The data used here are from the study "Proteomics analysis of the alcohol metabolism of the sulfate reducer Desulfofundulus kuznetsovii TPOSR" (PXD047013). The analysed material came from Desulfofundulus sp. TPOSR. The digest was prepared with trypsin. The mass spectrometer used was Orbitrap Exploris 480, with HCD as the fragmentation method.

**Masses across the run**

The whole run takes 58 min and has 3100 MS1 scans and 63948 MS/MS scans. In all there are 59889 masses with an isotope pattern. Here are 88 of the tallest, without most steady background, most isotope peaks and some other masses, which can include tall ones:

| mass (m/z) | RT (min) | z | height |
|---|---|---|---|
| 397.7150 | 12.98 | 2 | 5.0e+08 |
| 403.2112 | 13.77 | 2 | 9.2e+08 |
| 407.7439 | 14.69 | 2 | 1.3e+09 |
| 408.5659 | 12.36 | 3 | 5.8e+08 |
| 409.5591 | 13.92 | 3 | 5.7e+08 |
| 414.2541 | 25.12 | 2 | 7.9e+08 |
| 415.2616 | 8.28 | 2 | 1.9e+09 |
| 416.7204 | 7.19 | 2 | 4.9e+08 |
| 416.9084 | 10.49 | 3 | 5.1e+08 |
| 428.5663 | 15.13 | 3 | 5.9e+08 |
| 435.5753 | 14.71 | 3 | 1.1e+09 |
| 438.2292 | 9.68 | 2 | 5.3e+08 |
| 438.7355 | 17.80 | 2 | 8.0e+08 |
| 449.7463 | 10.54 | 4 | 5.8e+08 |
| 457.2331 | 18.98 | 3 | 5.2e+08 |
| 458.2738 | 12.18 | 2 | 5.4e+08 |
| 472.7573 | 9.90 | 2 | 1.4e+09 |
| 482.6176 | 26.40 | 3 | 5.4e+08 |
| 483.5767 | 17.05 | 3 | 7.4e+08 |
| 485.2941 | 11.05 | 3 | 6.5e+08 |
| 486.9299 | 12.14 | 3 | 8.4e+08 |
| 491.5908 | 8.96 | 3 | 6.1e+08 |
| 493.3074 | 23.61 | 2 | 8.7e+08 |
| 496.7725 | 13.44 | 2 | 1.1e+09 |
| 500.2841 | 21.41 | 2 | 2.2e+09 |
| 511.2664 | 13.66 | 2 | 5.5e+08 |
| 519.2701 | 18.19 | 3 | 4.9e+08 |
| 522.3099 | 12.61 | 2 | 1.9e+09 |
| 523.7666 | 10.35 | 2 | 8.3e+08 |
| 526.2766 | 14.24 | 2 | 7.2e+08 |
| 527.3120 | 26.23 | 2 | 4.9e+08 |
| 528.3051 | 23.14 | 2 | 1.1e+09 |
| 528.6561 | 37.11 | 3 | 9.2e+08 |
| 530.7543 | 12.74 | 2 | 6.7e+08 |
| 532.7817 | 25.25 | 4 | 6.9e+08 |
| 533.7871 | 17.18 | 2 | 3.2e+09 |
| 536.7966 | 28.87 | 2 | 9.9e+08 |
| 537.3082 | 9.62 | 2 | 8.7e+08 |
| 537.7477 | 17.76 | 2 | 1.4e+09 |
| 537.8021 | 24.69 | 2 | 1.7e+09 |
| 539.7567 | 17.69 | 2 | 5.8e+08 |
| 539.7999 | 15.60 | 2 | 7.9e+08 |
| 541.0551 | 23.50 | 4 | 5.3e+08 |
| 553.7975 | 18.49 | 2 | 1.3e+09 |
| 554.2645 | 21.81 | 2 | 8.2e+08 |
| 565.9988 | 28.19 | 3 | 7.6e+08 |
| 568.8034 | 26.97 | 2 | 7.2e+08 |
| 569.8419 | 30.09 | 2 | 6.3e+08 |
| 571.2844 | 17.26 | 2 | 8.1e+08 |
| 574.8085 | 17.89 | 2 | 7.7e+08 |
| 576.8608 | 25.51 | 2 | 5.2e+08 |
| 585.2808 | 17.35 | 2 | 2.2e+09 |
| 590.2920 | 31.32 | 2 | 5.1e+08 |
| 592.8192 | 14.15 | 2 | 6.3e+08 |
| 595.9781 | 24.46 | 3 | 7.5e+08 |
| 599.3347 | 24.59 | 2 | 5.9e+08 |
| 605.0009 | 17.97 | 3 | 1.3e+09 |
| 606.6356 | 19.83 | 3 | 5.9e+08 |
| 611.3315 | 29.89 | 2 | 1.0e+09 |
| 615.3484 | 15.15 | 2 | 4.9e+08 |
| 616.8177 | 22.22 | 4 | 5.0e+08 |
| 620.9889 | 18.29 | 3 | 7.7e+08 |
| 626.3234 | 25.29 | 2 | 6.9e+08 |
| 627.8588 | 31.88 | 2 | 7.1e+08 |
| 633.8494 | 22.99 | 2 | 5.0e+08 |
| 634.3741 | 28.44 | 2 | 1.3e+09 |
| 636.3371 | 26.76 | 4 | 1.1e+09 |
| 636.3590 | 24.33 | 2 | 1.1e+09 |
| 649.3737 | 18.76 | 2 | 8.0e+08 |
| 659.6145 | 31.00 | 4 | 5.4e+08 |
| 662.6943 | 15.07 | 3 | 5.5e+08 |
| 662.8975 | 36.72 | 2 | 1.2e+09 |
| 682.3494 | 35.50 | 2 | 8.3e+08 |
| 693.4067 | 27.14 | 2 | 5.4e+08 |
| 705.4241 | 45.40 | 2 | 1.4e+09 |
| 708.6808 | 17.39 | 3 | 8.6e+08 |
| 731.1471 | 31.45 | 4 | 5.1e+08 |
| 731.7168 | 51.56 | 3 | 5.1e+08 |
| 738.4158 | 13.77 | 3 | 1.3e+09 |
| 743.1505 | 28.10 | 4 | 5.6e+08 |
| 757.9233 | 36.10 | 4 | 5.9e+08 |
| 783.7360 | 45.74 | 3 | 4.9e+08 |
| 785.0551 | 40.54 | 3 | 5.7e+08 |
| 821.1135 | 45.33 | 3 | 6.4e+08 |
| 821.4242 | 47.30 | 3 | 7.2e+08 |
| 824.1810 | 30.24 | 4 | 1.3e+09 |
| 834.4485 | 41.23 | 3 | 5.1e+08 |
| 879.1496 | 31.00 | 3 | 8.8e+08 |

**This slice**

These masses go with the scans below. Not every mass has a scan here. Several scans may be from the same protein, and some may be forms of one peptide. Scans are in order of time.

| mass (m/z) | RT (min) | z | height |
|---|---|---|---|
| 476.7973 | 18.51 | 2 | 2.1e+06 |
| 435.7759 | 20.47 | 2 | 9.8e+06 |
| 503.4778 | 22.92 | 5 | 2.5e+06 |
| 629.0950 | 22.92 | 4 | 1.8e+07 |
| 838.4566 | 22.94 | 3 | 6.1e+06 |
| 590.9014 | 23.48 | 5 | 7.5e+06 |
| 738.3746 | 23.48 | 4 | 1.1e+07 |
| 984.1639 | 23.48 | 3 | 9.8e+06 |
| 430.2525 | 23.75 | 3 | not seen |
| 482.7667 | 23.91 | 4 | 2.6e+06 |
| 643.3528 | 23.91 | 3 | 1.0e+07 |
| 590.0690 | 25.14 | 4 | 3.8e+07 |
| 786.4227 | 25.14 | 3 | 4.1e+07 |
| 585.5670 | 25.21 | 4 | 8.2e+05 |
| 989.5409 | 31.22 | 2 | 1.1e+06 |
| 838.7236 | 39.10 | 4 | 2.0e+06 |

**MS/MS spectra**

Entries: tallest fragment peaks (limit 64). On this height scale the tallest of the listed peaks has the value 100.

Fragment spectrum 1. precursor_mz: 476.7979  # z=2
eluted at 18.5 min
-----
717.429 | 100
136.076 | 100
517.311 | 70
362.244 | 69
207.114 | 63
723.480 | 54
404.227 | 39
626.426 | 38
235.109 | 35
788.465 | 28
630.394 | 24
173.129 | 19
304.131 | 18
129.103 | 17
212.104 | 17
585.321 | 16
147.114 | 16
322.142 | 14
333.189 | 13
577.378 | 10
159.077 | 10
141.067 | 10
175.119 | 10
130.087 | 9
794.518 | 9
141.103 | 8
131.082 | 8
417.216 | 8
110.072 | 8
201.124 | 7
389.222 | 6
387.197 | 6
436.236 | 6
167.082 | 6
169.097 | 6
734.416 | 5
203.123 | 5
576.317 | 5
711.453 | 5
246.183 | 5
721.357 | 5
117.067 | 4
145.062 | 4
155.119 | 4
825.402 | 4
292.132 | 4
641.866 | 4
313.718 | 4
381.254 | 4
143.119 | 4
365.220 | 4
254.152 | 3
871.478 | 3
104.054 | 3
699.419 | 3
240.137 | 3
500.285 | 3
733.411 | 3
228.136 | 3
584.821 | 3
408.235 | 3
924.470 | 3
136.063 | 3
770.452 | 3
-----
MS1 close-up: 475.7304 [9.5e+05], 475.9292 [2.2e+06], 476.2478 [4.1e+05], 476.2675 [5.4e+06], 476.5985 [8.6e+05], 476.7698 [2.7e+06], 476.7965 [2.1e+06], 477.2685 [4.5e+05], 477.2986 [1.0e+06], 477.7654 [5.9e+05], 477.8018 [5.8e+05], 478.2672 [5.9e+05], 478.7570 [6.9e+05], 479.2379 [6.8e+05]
Best match: ASAPPVALVK 99%
Protein: CO-methylating acetyl-CoA synthase corrinoid iron-sulfur protein large subunit (SAMN02745219_00979, A0A1M6DNA6, Desulfofundulus thermosubterraneus)
Assigned peaks: y1 = 147.11, y2 = 246.18, y6 = 626.43, y6^2 = 313.72, y7 = 723.48, y7^2 = 362.24, y8 = 794.52, b2 = 159.08, y1-H2O = 129.10, y1-NH3 = 130.09, b2-H2O = 141.07, b3-H2O = 212.10, b7-H2O = 576.32, b9-H2O = 788.47, a2 = 131.08, internal-APPV = 365.22, internal-PVAL = 381.25, internal-PPVALV = 577.38

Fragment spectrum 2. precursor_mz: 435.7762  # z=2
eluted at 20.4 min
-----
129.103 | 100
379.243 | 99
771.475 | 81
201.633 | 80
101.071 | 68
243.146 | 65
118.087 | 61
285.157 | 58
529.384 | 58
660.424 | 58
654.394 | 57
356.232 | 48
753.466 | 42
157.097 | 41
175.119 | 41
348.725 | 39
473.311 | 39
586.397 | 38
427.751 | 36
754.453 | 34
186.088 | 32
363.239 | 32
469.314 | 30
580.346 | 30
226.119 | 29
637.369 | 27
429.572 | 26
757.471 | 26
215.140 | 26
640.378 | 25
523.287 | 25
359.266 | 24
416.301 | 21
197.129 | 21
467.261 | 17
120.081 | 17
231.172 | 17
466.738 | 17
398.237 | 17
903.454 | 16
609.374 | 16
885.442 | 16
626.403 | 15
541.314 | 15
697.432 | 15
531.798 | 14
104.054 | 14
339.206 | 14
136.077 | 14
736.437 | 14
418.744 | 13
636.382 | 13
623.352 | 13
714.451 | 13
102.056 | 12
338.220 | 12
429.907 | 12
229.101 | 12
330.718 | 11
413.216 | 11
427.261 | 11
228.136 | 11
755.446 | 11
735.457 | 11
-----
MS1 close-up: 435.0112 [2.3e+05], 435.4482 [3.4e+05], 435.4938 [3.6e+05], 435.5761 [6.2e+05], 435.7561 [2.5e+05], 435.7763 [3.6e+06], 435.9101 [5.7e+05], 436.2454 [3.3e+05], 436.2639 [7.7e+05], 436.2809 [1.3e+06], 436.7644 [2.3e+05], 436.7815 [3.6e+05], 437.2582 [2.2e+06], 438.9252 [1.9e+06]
Best match: VGQINKLV 99%
Protein: CO-methylating acetyl-CoA synthase corrinoid iron-sulfur protein large subunit (SAMN02745219_00979, A0A1M6DNA6, Desulfofundulus thermosubterraneus)
Assigned peaks: y1 = 118.09, y2 = 231.17, y3 = 359.27, y4 = 473.31, y5 = 586.40, y6 = 714.45, y7 = 771.48, b2 = 157.10, b3 = 285.16, b4 = 398.24, b6 = 640.38, b7 = 753.47, y6-NH3 = 697.43, y7-NH3 = 754.45, b6-NH3 = 623.35, b7-H2O = 735.46, b7-NH3 = 736.44, a2 = 129.10, precursor-NH3^2 = 427.26, internal-INK = 356.23, internal-GQIN = 413.22, internal-INKL = 469.31, Q immonium = 101.07

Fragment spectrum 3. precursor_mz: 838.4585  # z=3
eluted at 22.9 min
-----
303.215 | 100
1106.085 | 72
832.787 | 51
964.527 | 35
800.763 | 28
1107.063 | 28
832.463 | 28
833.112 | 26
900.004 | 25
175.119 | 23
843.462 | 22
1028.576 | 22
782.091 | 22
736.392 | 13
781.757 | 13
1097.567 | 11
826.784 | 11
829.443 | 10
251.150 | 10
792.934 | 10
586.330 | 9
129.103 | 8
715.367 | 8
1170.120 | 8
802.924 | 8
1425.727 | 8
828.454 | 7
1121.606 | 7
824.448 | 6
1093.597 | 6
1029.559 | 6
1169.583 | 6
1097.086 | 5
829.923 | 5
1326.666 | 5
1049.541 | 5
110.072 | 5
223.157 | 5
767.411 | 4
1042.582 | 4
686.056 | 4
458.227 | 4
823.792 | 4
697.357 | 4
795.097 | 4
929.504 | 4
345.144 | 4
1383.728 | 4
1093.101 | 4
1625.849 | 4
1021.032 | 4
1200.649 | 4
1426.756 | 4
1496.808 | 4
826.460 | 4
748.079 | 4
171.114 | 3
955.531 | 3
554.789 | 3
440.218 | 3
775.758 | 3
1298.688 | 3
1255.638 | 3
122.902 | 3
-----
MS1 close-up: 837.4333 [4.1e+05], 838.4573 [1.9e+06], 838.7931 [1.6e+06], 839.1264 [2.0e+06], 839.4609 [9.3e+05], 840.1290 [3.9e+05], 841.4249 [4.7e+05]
Best match: IGTGEKELTLGNETVLFRHDKR 99%
Protein: CO-methylating acetyl-CoA synthase corrinoid iron-sulfur protein large subunit (SAMN02745219_00979, A0A1M6DNA6, Desulfofundulus thermosubterraneus)
Assigned peaks: y1 = 175.12, y2 = 303.22, y12^2 = 736.39, y13^2 = 792.93, y14^2 = 843.46, y15^2 = 900.00, y16^2 = 964.53, y17^2 = 1028.58, y18^2 = 1093.10, y19^2 = 1121.61, y19^3 = 748.08, y20^3 = 781.76, y21^2 = 1200.65, y21^3 = 800.76, b2 = 171.11, b5 = 458.23, b6 = 586.33, b7 = 715.37, b8 = 828.45, b9 = 929.50, b10 = 1042.58, b20^2 = 1106.09, b21^2 = 1170.12, y16-H2O^2 = 955.53, b5-H2O = 440.22, b7-H2O = 697.36, b14-H2O = 1425.73, b20-H2O^2 = 1097.09, b20-NH3^2 = 1097.57, precursor-H2O^3 = 832.46, precursor-NH3^3 = 832.79, internal-NET = 345.14, H immonium = 110.07, y20^3 M+1 = 782.09, y18^2 M+1 = 1093.60

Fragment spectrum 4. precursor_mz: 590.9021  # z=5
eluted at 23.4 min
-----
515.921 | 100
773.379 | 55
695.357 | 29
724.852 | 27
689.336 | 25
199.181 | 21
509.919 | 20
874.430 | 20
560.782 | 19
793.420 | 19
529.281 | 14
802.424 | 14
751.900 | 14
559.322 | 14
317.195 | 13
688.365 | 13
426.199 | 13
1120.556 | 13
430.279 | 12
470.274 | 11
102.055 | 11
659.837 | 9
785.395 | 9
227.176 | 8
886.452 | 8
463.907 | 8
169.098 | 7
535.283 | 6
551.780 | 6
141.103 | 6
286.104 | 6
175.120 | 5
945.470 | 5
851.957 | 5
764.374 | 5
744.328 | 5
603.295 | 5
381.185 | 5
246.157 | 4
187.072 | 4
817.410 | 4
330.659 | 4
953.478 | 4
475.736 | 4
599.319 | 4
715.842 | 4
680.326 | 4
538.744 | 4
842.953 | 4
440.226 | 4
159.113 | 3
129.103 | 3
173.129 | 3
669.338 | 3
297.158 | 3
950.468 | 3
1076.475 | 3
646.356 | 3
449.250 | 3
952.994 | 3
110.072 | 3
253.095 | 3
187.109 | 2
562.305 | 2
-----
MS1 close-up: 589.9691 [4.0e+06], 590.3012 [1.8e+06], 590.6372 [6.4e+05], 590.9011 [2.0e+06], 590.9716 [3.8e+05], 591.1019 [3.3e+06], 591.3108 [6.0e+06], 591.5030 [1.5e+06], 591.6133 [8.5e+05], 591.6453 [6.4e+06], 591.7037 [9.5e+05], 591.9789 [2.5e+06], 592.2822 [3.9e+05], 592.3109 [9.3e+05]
Best match: HDKRFEHPTGIAITVSDTAGEEEIAAR 99%
Protein: CO-methylating acetyl-CoA synthase corrinoid iron-sulfur protein large subunit (SAMN02745219_00979, A0A1M6DNA6, Desulfofundulus thermosubterraneus)
Assigned peaks: y1 = 175.12, y2 = 246.16, y3 = 317.20, y4 = 430.28, y5 = 559.32, y6 = 688.37, y7 = 817.41, y8 = 874.43, y9 = 945.47, y14^2 = 724.85, b2 = 253.10, b3 = 381.19, b7 = 950.47, b7^2 = 475.74, b10^2 = 603.30, b11^2 = 659.84, b11^3 = 440.23, b12^2 = 695.36, b12^3 = 463.91, b13^2 = 751.90, b14^2 = 802.42, b14^3 = 535.28, b15^2 = 851.96, b17^2 = 952.99, b18^3 = 669.34, y14-H2O^2 = 715.84, b14-H2O^2 = 793.42, b15-H2O^2 = 842.95, E immonium = 102.06, H immonium = 110.07
Probable second peptide in the scan: LLPAGAEPHTWEPTPR/3 at m/z 591.31, with b2 = 227.18, y4 = 470.27, y5 = 599.32, y6 = 785.40, y9 = 1120.56

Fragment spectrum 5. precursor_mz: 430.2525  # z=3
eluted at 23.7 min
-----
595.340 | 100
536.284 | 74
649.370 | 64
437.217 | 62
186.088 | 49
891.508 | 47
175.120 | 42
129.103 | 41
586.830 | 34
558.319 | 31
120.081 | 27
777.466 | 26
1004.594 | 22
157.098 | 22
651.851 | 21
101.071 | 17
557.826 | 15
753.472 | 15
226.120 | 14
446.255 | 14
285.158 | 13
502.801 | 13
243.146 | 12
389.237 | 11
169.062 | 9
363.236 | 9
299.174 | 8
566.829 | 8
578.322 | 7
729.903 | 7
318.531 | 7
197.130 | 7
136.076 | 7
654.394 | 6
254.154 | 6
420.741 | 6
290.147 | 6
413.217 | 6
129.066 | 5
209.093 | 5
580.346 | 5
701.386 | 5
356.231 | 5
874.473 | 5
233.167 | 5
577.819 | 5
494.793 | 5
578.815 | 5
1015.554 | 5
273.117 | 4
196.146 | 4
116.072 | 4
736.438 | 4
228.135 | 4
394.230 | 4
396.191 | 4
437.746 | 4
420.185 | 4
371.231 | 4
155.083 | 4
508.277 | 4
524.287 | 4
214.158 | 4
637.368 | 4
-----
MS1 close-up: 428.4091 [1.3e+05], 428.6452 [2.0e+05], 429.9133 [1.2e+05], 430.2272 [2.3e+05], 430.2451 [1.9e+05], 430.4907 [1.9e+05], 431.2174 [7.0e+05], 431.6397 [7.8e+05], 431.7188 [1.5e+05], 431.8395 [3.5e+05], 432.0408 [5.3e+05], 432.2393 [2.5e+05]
Against scan 2, this peptide measures about 418.20 Da heavier. The peaks in common include scan 2's b2, b3 and b7. Moved by the same mass: that scan's y1 to 536.28 (y4 here), y2 to 649.37 (y5 here), y3 to 777.47 (y6 here), y4 to 891.51 (y7 here), y5 to 1004.59 (y8 here).
Best match: VGQINKLVFDR 99%
Protein: CO-methylating acetyl-CoA synthase corrinoid iron-sulfur protein large subunit (SAMN02745219_00979, A0A1M6DNA6, Desulfofundulus thermosubterraneus)
Assigned peaks: y1 = 175.12, y2 = 290.15, y3 = 437.22, y4 = 536.28, y5 = 649.37, y6 = 777.47, y6^2 = 389.24, y7 = 891.51, y7^2 = 446.26, y8 = 1004.59, y8^2 = 502.80, y9^2 = 566.83, y10^2 = 595.34, b2 = 157.10, b3 = 285.16, b7 = 753.47, y3-NH3 = 420.19, y7-NH3^2 = 437.75, y9-NH3^2 = 558.32, y10-NH3^2 = 586.83, b7-NH3 = 736.44, a2 = 129.10, internal-GQ = 186.09, internal-IN = 228.14, internal-NK = 243.15, internal-GQI = 299.17, internal-INK = 356.23, internal-GQIN = 413.22, Q immonium = 101.07, F immonium = 120.08

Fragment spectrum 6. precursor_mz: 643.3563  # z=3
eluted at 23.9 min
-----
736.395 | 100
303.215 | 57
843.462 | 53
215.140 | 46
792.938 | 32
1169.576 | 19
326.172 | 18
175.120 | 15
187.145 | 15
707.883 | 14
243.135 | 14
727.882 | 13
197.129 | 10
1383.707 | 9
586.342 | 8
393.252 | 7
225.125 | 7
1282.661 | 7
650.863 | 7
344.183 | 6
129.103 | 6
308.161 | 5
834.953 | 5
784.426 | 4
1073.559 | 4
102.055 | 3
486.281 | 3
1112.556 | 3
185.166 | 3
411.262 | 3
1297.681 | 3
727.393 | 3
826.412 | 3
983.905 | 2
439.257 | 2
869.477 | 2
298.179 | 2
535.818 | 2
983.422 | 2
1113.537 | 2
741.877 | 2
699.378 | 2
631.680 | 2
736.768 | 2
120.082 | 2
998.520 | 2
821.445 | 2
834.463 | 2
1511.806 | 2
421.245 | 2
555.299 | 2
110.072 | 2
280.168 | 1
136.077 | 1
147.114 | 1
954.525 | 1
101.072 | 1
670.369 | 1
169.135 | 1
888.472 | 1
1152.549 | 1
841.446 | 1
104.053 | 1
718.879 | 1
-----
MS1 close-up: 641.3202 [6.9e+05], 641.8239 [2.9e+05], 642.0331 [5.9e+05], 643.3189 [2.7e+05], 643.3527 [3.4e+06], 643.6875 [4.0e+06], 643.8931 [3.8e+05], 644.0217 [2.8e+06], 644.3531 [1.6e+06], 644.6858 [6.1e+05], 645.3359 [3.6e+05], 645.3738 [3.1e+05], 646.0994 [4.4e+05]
Compared with scan 3, this peptide measures about 585.31 Da lighter. Recurring here: scan 3's y1, y2, y12^2, y13^2 and y14^2.
Best match: ELTLGNETVLFRHDKR 90%
Protein: CO-methylating acetyl-CoA synthase corrinoid iron-sulfur protein large subunit (SAMN02745219_00979, A0A1M6DNA6, Desulfofundulus thermosubterraneus)
Assigned peaks: y1 = 175.12, y2 = 303.22, y4 = 555.30, y7^2 = 486.28, y8^2 = 535.82, y9^2 = 586.34, y10^2 = 650.86, y11^2 = 707.88, y12^2 = 736.40, y13^2 = 792.94, y14^2 = 843.46, b2 = 243.14, b3 = 344.18, y6-NH3 = 841.45, y7-NH3 = 954.53, y11-NH3^2 = 699.38, y12-H2O^2 = 727.39, y12-NH3^2 = 727.88, y13-NH3^2 = 784.43, y14-H2O^2 = 834.46, y14-NH3^2 = 834.95, b2-H2O = 225.13, b3-H2O = 326.17, b4-H2O = 439.26, a1 = 102.06, a2 = 215.14, H immonium = 110.07, F immonium = 120.08

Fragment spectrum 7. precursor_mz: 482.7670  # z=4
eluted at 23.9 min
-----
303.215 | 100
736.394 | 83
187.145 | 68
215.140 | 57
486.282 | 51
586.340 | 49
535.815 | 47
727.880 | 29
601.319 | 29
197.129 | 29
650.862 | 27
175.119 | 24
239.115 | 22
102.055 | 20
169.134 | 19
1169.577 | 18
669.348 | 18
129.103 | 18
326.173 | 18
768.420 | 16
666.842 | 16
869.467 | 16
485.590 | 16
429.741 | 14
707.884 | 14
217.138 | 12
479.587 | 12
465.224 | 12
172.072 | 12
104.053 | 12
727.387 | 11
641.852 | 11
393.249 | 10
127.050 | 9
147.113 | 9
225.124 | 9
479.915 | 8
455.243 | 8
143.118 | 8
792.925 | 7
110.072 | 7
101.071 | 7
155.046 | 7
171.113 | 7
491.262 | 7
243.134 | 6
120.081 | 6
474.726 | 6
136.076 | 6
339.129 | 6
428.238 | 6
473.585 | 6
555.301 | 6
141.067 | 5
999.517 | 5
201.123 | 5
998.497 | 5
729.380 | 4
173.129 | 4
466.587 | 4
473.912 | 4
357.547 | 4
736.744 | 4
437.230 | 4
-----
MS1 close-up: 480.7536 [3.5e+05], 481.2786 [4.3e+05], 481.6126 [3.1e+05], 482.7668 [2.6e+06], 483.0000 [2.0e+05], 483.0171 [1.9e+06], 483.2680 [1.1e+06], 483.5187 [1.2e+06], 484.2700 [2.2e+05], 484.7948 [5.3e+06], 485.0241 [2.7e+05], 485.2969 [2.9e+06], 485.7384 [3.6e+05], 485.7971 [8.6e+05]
The same neutral mass as scan 6, at another charge and at about the same time. Recurring here: that scan's y2, y4, y7^2, y8^2, y9^2, y10^2, y11^2 and y12^2.
Best match: ELTLGNETVLFRHDKR 99%
Protein: CO-methylating acetyl-CoA synthase corrinoid iron-sulfur protein large subunit (SAMN02745219_00979, A0A1M6DNA6, Desulfofundulus thermosubterraneus)
Assigned peaks: y1 = 175.12, y2 = 303.22, y4 = 555.30, y6^2 = 429.74, y7^2 = 486.28, y8^2 = 535.82, y8^3 = 357.55, y9^2 = 586.34, y10^2 = 650.86, y11^2 = 707.88, y12^2 = 736.39, y12^3 = 491.26, b2 = 243.13, y10-H2O^2 = 641.85, y12-H2O^2 = 727.39, y12-NH3^2 = 727.88, b2-H2O = 225.12, b3-H2O = 326.17, a1 = 102.06, a2 = 215.14, internal-LG-CO = 143.12, internal-LG = 171.11, internal-GN = 172.07, internal-TV-CO = 173.13, internal-TV = 201.12, H immonium = 110.07, F immonium = 120.08

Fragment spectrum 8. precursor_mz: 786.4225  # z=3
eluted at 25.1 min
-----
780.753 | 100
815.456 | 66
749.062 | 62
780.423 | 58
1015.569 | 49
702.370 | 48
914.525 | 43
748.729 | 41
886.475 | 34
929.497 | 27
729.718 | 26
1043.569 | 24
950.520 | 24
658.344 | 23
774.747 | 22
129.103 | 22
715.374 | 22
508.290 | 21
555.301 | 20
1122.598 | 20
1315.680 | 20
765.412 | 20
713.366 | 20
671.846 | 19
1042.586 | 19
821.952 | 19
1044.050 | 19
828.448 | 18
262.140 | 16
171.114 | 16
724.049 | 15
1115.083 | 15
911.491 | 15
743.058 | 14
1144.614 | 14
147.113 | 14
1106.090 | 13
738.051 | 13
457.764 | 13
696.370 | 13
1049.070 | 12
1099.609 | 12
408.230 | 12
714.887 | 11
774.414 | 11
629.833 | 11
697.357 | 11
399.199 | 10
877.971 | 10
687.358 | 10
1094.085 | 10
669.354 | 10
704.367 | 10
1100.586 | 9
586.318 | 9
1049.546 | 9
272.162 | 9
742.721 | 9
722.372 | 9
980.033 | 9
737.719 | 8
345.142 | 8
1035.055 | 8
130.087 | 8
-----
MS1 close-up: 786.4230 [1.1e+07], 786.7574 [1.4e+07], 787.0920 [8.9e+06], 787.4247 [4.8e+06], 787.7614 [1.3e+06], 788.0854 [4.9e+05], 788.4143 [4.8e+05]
Compared with scan 3, the neutral mass is about 156.11 Da lighter. Shared peaks include that scan's b2, b6, b8, b9, b10 and b20^2. Shifted by that mass, divided by the ion's charge: that scan's y12^2 to 658.34 (y11^2 here), y13^2 to 714.89 (y12^2 here), y14^2 to 765.41 (y13^2 here), y15^2 to 821.95 (y14^2 here), y16^2 to 886.48 (y15^2 here).
Best match: IGTGEKELTLGNETVLFRHDK 99%
Protein: CO-methylating acetyl-CoA synthase corrinoid iron-sulfur protein large subunit (SAMN02745219_00979, A0A1M6DNA6, Desulfofundulus thermosubterraneus)
Assigned peaks: y1 = 147.11, y2 = 262.14, y3 = 399.20, y4 = 555.30, y5 = 702.37, y6 = 815.46, y6^2 = 408.23, y7 = 914.53, y7^2 = 457.76, y8 = 1015.57, y8^2 = 508.29, y9 = 1144.61, y10^2 = 629.83, y11 = 1315.68, y11^2 = 658.34, y12^2 = 714.89, y13^2 = 765.41, y14^2 = 821.95, y15^2 = 886.48, y16^2 = 950.52, y19^2 = 1094.09, y19^3 = 729.72, y20^2 = 1122.60, y20^3 = 748.73, b2 = 171.11, b3 = 272.16, b6 = 586.32, b8 = 828.45, b9 = 929.50, b10 = 1042.59, b11 = 1099.61, b13^2 = 671.85, b14^2 = 722.37, b18^2 = 980.03, b20^2 = 1106.09, y1-H2O = 129.10, y1-NH3 = 130.09, y15-NH3^2 = 877.97, b7-H2O = 697.36, b9-H2O = 911.49, b14-H2O^2 = 713.37, precursor-H2O^3 = 780.42, precursor-NH3^3 = 780.75, internal-NET = 345.14, y20^3 M+1 = 749.06

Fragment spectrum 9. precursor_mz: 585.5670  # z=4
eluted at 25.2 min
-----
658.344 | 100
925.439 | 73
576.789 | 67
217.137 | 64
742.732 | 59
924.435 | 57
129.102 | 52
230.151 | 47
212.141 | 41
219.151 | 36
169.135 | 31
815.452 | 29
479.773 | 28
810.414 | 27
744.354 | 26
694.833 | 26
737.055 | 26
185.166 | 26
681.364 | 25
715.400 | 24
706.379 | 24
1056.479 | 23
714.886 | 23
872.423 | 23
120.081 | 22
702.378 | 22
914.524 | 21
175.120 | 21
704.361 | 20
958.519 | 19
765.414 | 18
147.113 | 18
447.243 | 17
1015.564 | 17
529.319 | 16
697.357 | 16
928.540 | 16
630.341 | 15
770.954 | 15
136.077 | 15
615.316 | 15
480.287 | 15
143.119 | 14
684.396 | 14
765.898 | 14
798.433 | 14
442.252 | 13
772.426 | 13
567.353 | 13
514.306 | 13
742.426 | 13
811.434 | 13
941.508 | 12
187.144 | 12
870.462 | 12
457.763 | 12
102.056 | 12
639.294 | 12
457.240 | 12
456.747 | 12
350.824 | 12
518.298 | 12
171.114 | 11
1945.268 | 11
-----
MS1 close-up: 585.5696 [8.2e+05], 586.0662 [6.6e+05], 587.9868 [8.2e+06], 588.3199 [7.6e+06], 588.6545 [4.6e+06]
Best match: IGTGEKE(-18.01)LTLGNETVLFRHDK 40%; or IGT(-18.01)GEKELTLGNETVLFRHDK 30%; or IGTGE(-18.01)KELTLGNETVLFRHDK 15%
Protein: CO-methylating acetyl-CoA synthase corrinoid iron-sulfur protein large subunit (SAMN02745219_00979, A0A1M6DNA6, Desulfofundulus thermosubterraneus)
Assigned peaks (first sequence): y1 = 147.11, y5 = 702.38, y6 = 815.45, y7 = 914.52, y7^2 = 457.76, y8 = 1015.56, y11^2 = 658.34, y12^2 = 714.89, y13^2 = 765.41, y16^2 = 941.51, y20^3 = 742.73, b2 = 171.11, b7 = 697.36, y1-H2O = 129.10, y6-NH3 = 798.43, y12-NH3^2 = 706.38, b9-H2O^2 = 447.24, b14-H2O^2 = 704.36, a2 = 143.12, E immonium = 102.06, F immonium = 120.08

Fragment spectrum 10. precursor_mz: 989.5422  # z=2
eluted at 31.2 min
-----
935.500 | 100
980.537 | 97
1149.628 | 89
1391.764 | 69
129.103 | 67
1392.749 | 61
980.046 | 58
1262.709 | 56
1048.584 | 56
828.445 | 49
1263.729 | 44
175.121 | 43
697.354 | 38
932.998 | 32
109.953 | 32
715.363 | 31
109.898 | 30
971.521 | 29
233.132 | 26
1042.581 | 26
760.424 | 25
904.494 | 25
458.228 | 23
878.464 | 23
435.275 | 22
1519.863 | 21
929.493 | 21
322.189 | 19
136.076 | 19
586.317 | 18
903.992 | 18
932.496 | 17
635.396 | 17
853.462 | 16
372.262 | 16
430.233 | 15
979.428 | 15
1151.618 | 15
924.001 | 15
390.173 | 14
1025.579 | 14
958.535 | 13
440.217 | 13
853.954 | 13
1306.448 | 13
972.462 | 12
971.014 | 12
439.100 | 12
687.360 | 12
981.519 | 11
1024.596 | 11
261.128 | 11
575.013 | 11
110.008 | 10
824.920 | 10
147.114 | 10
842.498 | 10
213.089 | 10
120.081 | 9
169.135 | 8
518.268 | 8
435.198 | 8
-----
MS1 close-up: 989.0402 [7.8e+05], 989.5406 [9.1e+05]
Best match: IGTGEKELTLGNETVLFR picked at isotope +1 99%
Protein: CO-methylating acetyl-CoA synthase corrinoid iron-sulfur protein large subunit (SAMN02745219_00979, A0A1M6DNA6, Desulfofundulus thermosubterraneus)
Assigned peaks: y1 = 175.12, y2 = 322.19, y3 = 435.28, y5 = 635.40, y7 = 878.46, y8 = 935.50, y9 = 1048.58, y10 = 1149.63, y11 = 1262.71, y12 = 1391.76, y13 = 1519.86, y13^2 = 760.42, y15^2 = 853.46, y16^2 = 903.99, y17^2 = 932.50, b5 = 458.23, b6 = 586.32, b7 = 715.36, b8 = 828.45, b9 = 929.49, b10 = 1042.58, b5-H2O = 440.22, b7-H2O = 697.35, a5 = 430.23, precursor-H2O^2 = 980.05, precursor-NH3^2 = 980.54, F immonium = 120.08, y16^2 M+1 = 904.49, y17^2 M+1 = 933.00

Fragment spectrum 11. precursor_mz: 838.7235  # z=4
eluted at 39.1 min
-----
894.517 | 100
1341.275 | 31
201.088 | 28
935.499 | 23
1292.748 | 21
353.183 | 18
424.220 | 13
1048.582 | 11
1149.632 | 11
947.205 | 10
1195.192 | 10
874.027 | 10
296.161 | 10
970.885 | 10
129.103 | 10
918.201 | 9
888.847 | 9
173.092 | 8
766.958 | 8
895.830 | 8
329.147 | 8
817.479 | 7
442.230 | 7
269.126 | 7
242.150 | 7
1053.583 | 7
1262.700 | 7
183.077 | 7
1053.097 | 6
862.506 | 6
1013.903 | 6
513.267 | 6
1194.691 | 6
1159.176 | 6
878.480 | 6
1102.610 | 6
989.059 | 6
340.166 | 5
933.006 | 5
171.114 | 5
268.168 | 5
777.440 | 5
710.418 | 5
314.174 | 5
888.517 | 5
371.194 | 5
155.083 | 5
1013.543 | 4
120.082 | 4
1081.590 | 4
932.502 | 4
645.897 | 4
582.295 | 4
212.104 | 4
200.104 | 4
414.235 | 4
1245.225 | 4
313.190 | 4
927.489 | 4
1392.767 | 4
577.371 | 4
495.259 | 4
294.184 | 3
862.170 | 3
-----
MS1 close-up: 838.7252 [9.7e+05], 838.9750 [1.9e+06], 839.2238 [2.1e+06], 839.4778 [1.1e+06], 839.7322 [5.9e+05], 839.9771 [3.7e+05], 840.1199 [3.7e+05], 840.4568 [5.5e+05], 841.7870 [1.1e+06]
Best match: EALGAASAPPVALVKIGTGEKELTLGNETVLFR 99%
Protein: CO-methylating acetyl-CoA synthase corrinoid iron-sulfur protein large subunit (SAMN02745219_00979, A0A1M6DNA6, Desulfofundulus thermosubterraneus)
Assigned peaks: y7 = 878.48, y8 = 935.50, y9 = 1048.58, y10 = 1149.63, y11 = 1262.70, y17^2 = 932.50, y19^2 = 1053.10, y20^2 = 1102.61, y21^2 = 1159.18, y22^2 = 1194.69, y24^2 = 1292.75, y24^3 = 862.17, y25^2 = 1341.28, y25^3 = 894.52, y26^3 = 918.20, y27^3 = 947.21, y28^3 = 970.89, b2 = 201.09, b3 = 314.17, b4 = 371.19, b5 = 442.23, b6 = 513.27, b2-H2O = 183.08, b3-H2O = 296.16, b4-H2O = 353.18, b5-H2O = 424.22, b6-H2O = 495.26, b7-H2O = 582.30, a2 = 173.09, a5 = 414.24, internal-LG = 171.11, internal-GAA = 200.10, internal-ALG = 242.15, internal-PVA = 268.17, internal-PPV = 294.18, internal-ALGA = 313.19, internal-PPVALV = 577.37, F immonium = 120.08, y24^3 M+1 = 862.51, y17^2 M+1 = 933.01, y22^2 M+1 = 1195.19

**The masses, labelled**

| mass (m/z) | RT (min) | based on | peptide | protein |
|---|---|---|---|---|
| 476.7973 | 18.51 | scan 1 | ASAPPVALVK | CO-methylating acetyl-CoA synthase corrinoid iron-sulfur protein large subunit (A0A1M6DNA6) |
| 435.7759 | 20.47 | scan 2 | VGQINKLV | CO-methylating acetyl-CoA synthase corrinoid iron-sulfur protein large subunit (A0A1M6DNA6) |
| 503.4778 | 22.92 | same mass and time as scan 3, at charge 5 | IGTGEKELTLGNETVLFRHDKR | CO-methylating acetyl-CoA synthase corrinoid iron-sulfur protein large subunit (A0A1M6DNA6) |
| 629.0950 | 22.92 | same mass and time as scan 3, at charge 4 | IGTGEKELTLGNETVLFRHDKR | CO-methylating acetyl-CoA synthase corrinoid iron-sulfur protein large subunit (A0A1M6DNA6) |
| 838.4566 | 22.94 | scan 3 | IGTGEKELTLGNETVLFRHDKR | CO-methylating acetyl-CoA synthase corrinoid iron-sulfur protein large subunit (A0A1M6DNA6) |
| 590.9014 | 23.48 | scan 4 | HDKRFEHPTGIAITVSDTAGEEEIAAR | CO-methylating acetyl-CoA synthase corrinoid iron-sulfur protein large subunit (A0A1M6DNA6) |
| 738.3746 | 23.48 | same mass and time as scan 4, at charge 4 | HDKRFEHPTGIAITVSDTAGEEEIAAR | CO-methylating acetyl-CoA synthase corrinoid iron-sulfur protein large subunit (A0A1M6DNA6) |
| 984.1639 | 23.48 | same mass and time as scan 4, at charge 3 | HDKRFEHPTGIAITVSDTAGEEEIAAR | CO-methylating acetyl-CoA synthase corrinoid iron-sulfur protein large subunit (A0A1M6DNA6) |
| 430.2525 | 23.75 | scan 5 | VGQINKLVFDR | CO-methylating acetyl-CoA synthase corrinoid iron-sulfur protein large subunit (A0A1M6DNA6) |
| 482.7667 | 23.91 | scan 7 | ELTLGNETVLFRHDKR | CO-methylating acetyl-CoA synthase corrinoid iron-sulfur protein large subunit (A0A1M6DNA6) |
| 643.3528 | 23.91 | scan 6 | ELTLGNETVLFRHDKR | CO-methylating acetyl-CoA synthase corrinoid iron-sulfur protein large subunit (A0A1M6DNA6) |
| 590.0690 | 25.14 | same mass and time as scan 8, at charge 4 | IGTGEKELTLGNETVLFRHDK | CO-methylating acetyl-CoA synthase corrinoid iron-sulfur protein large subunit (A0A1M6DNA6) |
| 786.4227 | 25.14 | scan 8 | IGTGEKELTLGNETVLFRHDK | CO-methylating acetyl-CoA synthase corrinoid iron-sulfur protein large subunit (A0A1M6DNA6) |
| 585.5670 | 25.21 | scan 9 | IGTGEKE(-18.01)LTLGNETVLFRHDK (site uncertain) | CO-methylating acetyl-CoA synthase corrinoid iron-sulfur protein large subunit (A0A1M6DNA6) |
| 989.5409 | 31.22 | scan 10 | IGTGEKELTLGNETVLFR picked at isotope +1 | CO-methylating acetyl-CoA synthase corrinoid iron-sulfur protein large subunit (A0A1M6DNA6) |
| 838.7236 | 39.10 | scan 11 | EALGAASAPPVALVKIGTGEKELTLGNETVLFR | CO-methylating acetyl-CoA synthase corrinoid iron-sulfur protein large subunit (A0A1M6DNA6) |

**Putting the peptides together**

- Scans 1, 2, 3, 4, 5, 6, 7, 8, 9, 10 and 11: 9 peptides of CO-methylating acetyl-CoA synthase corrinoid iron-sulfur protein large subunit (SAMN02745219_00979, A0A1M6DNA6, Desulfofundulus thermosubterraneus). These scans cover residues 51-121 of its 445 residues.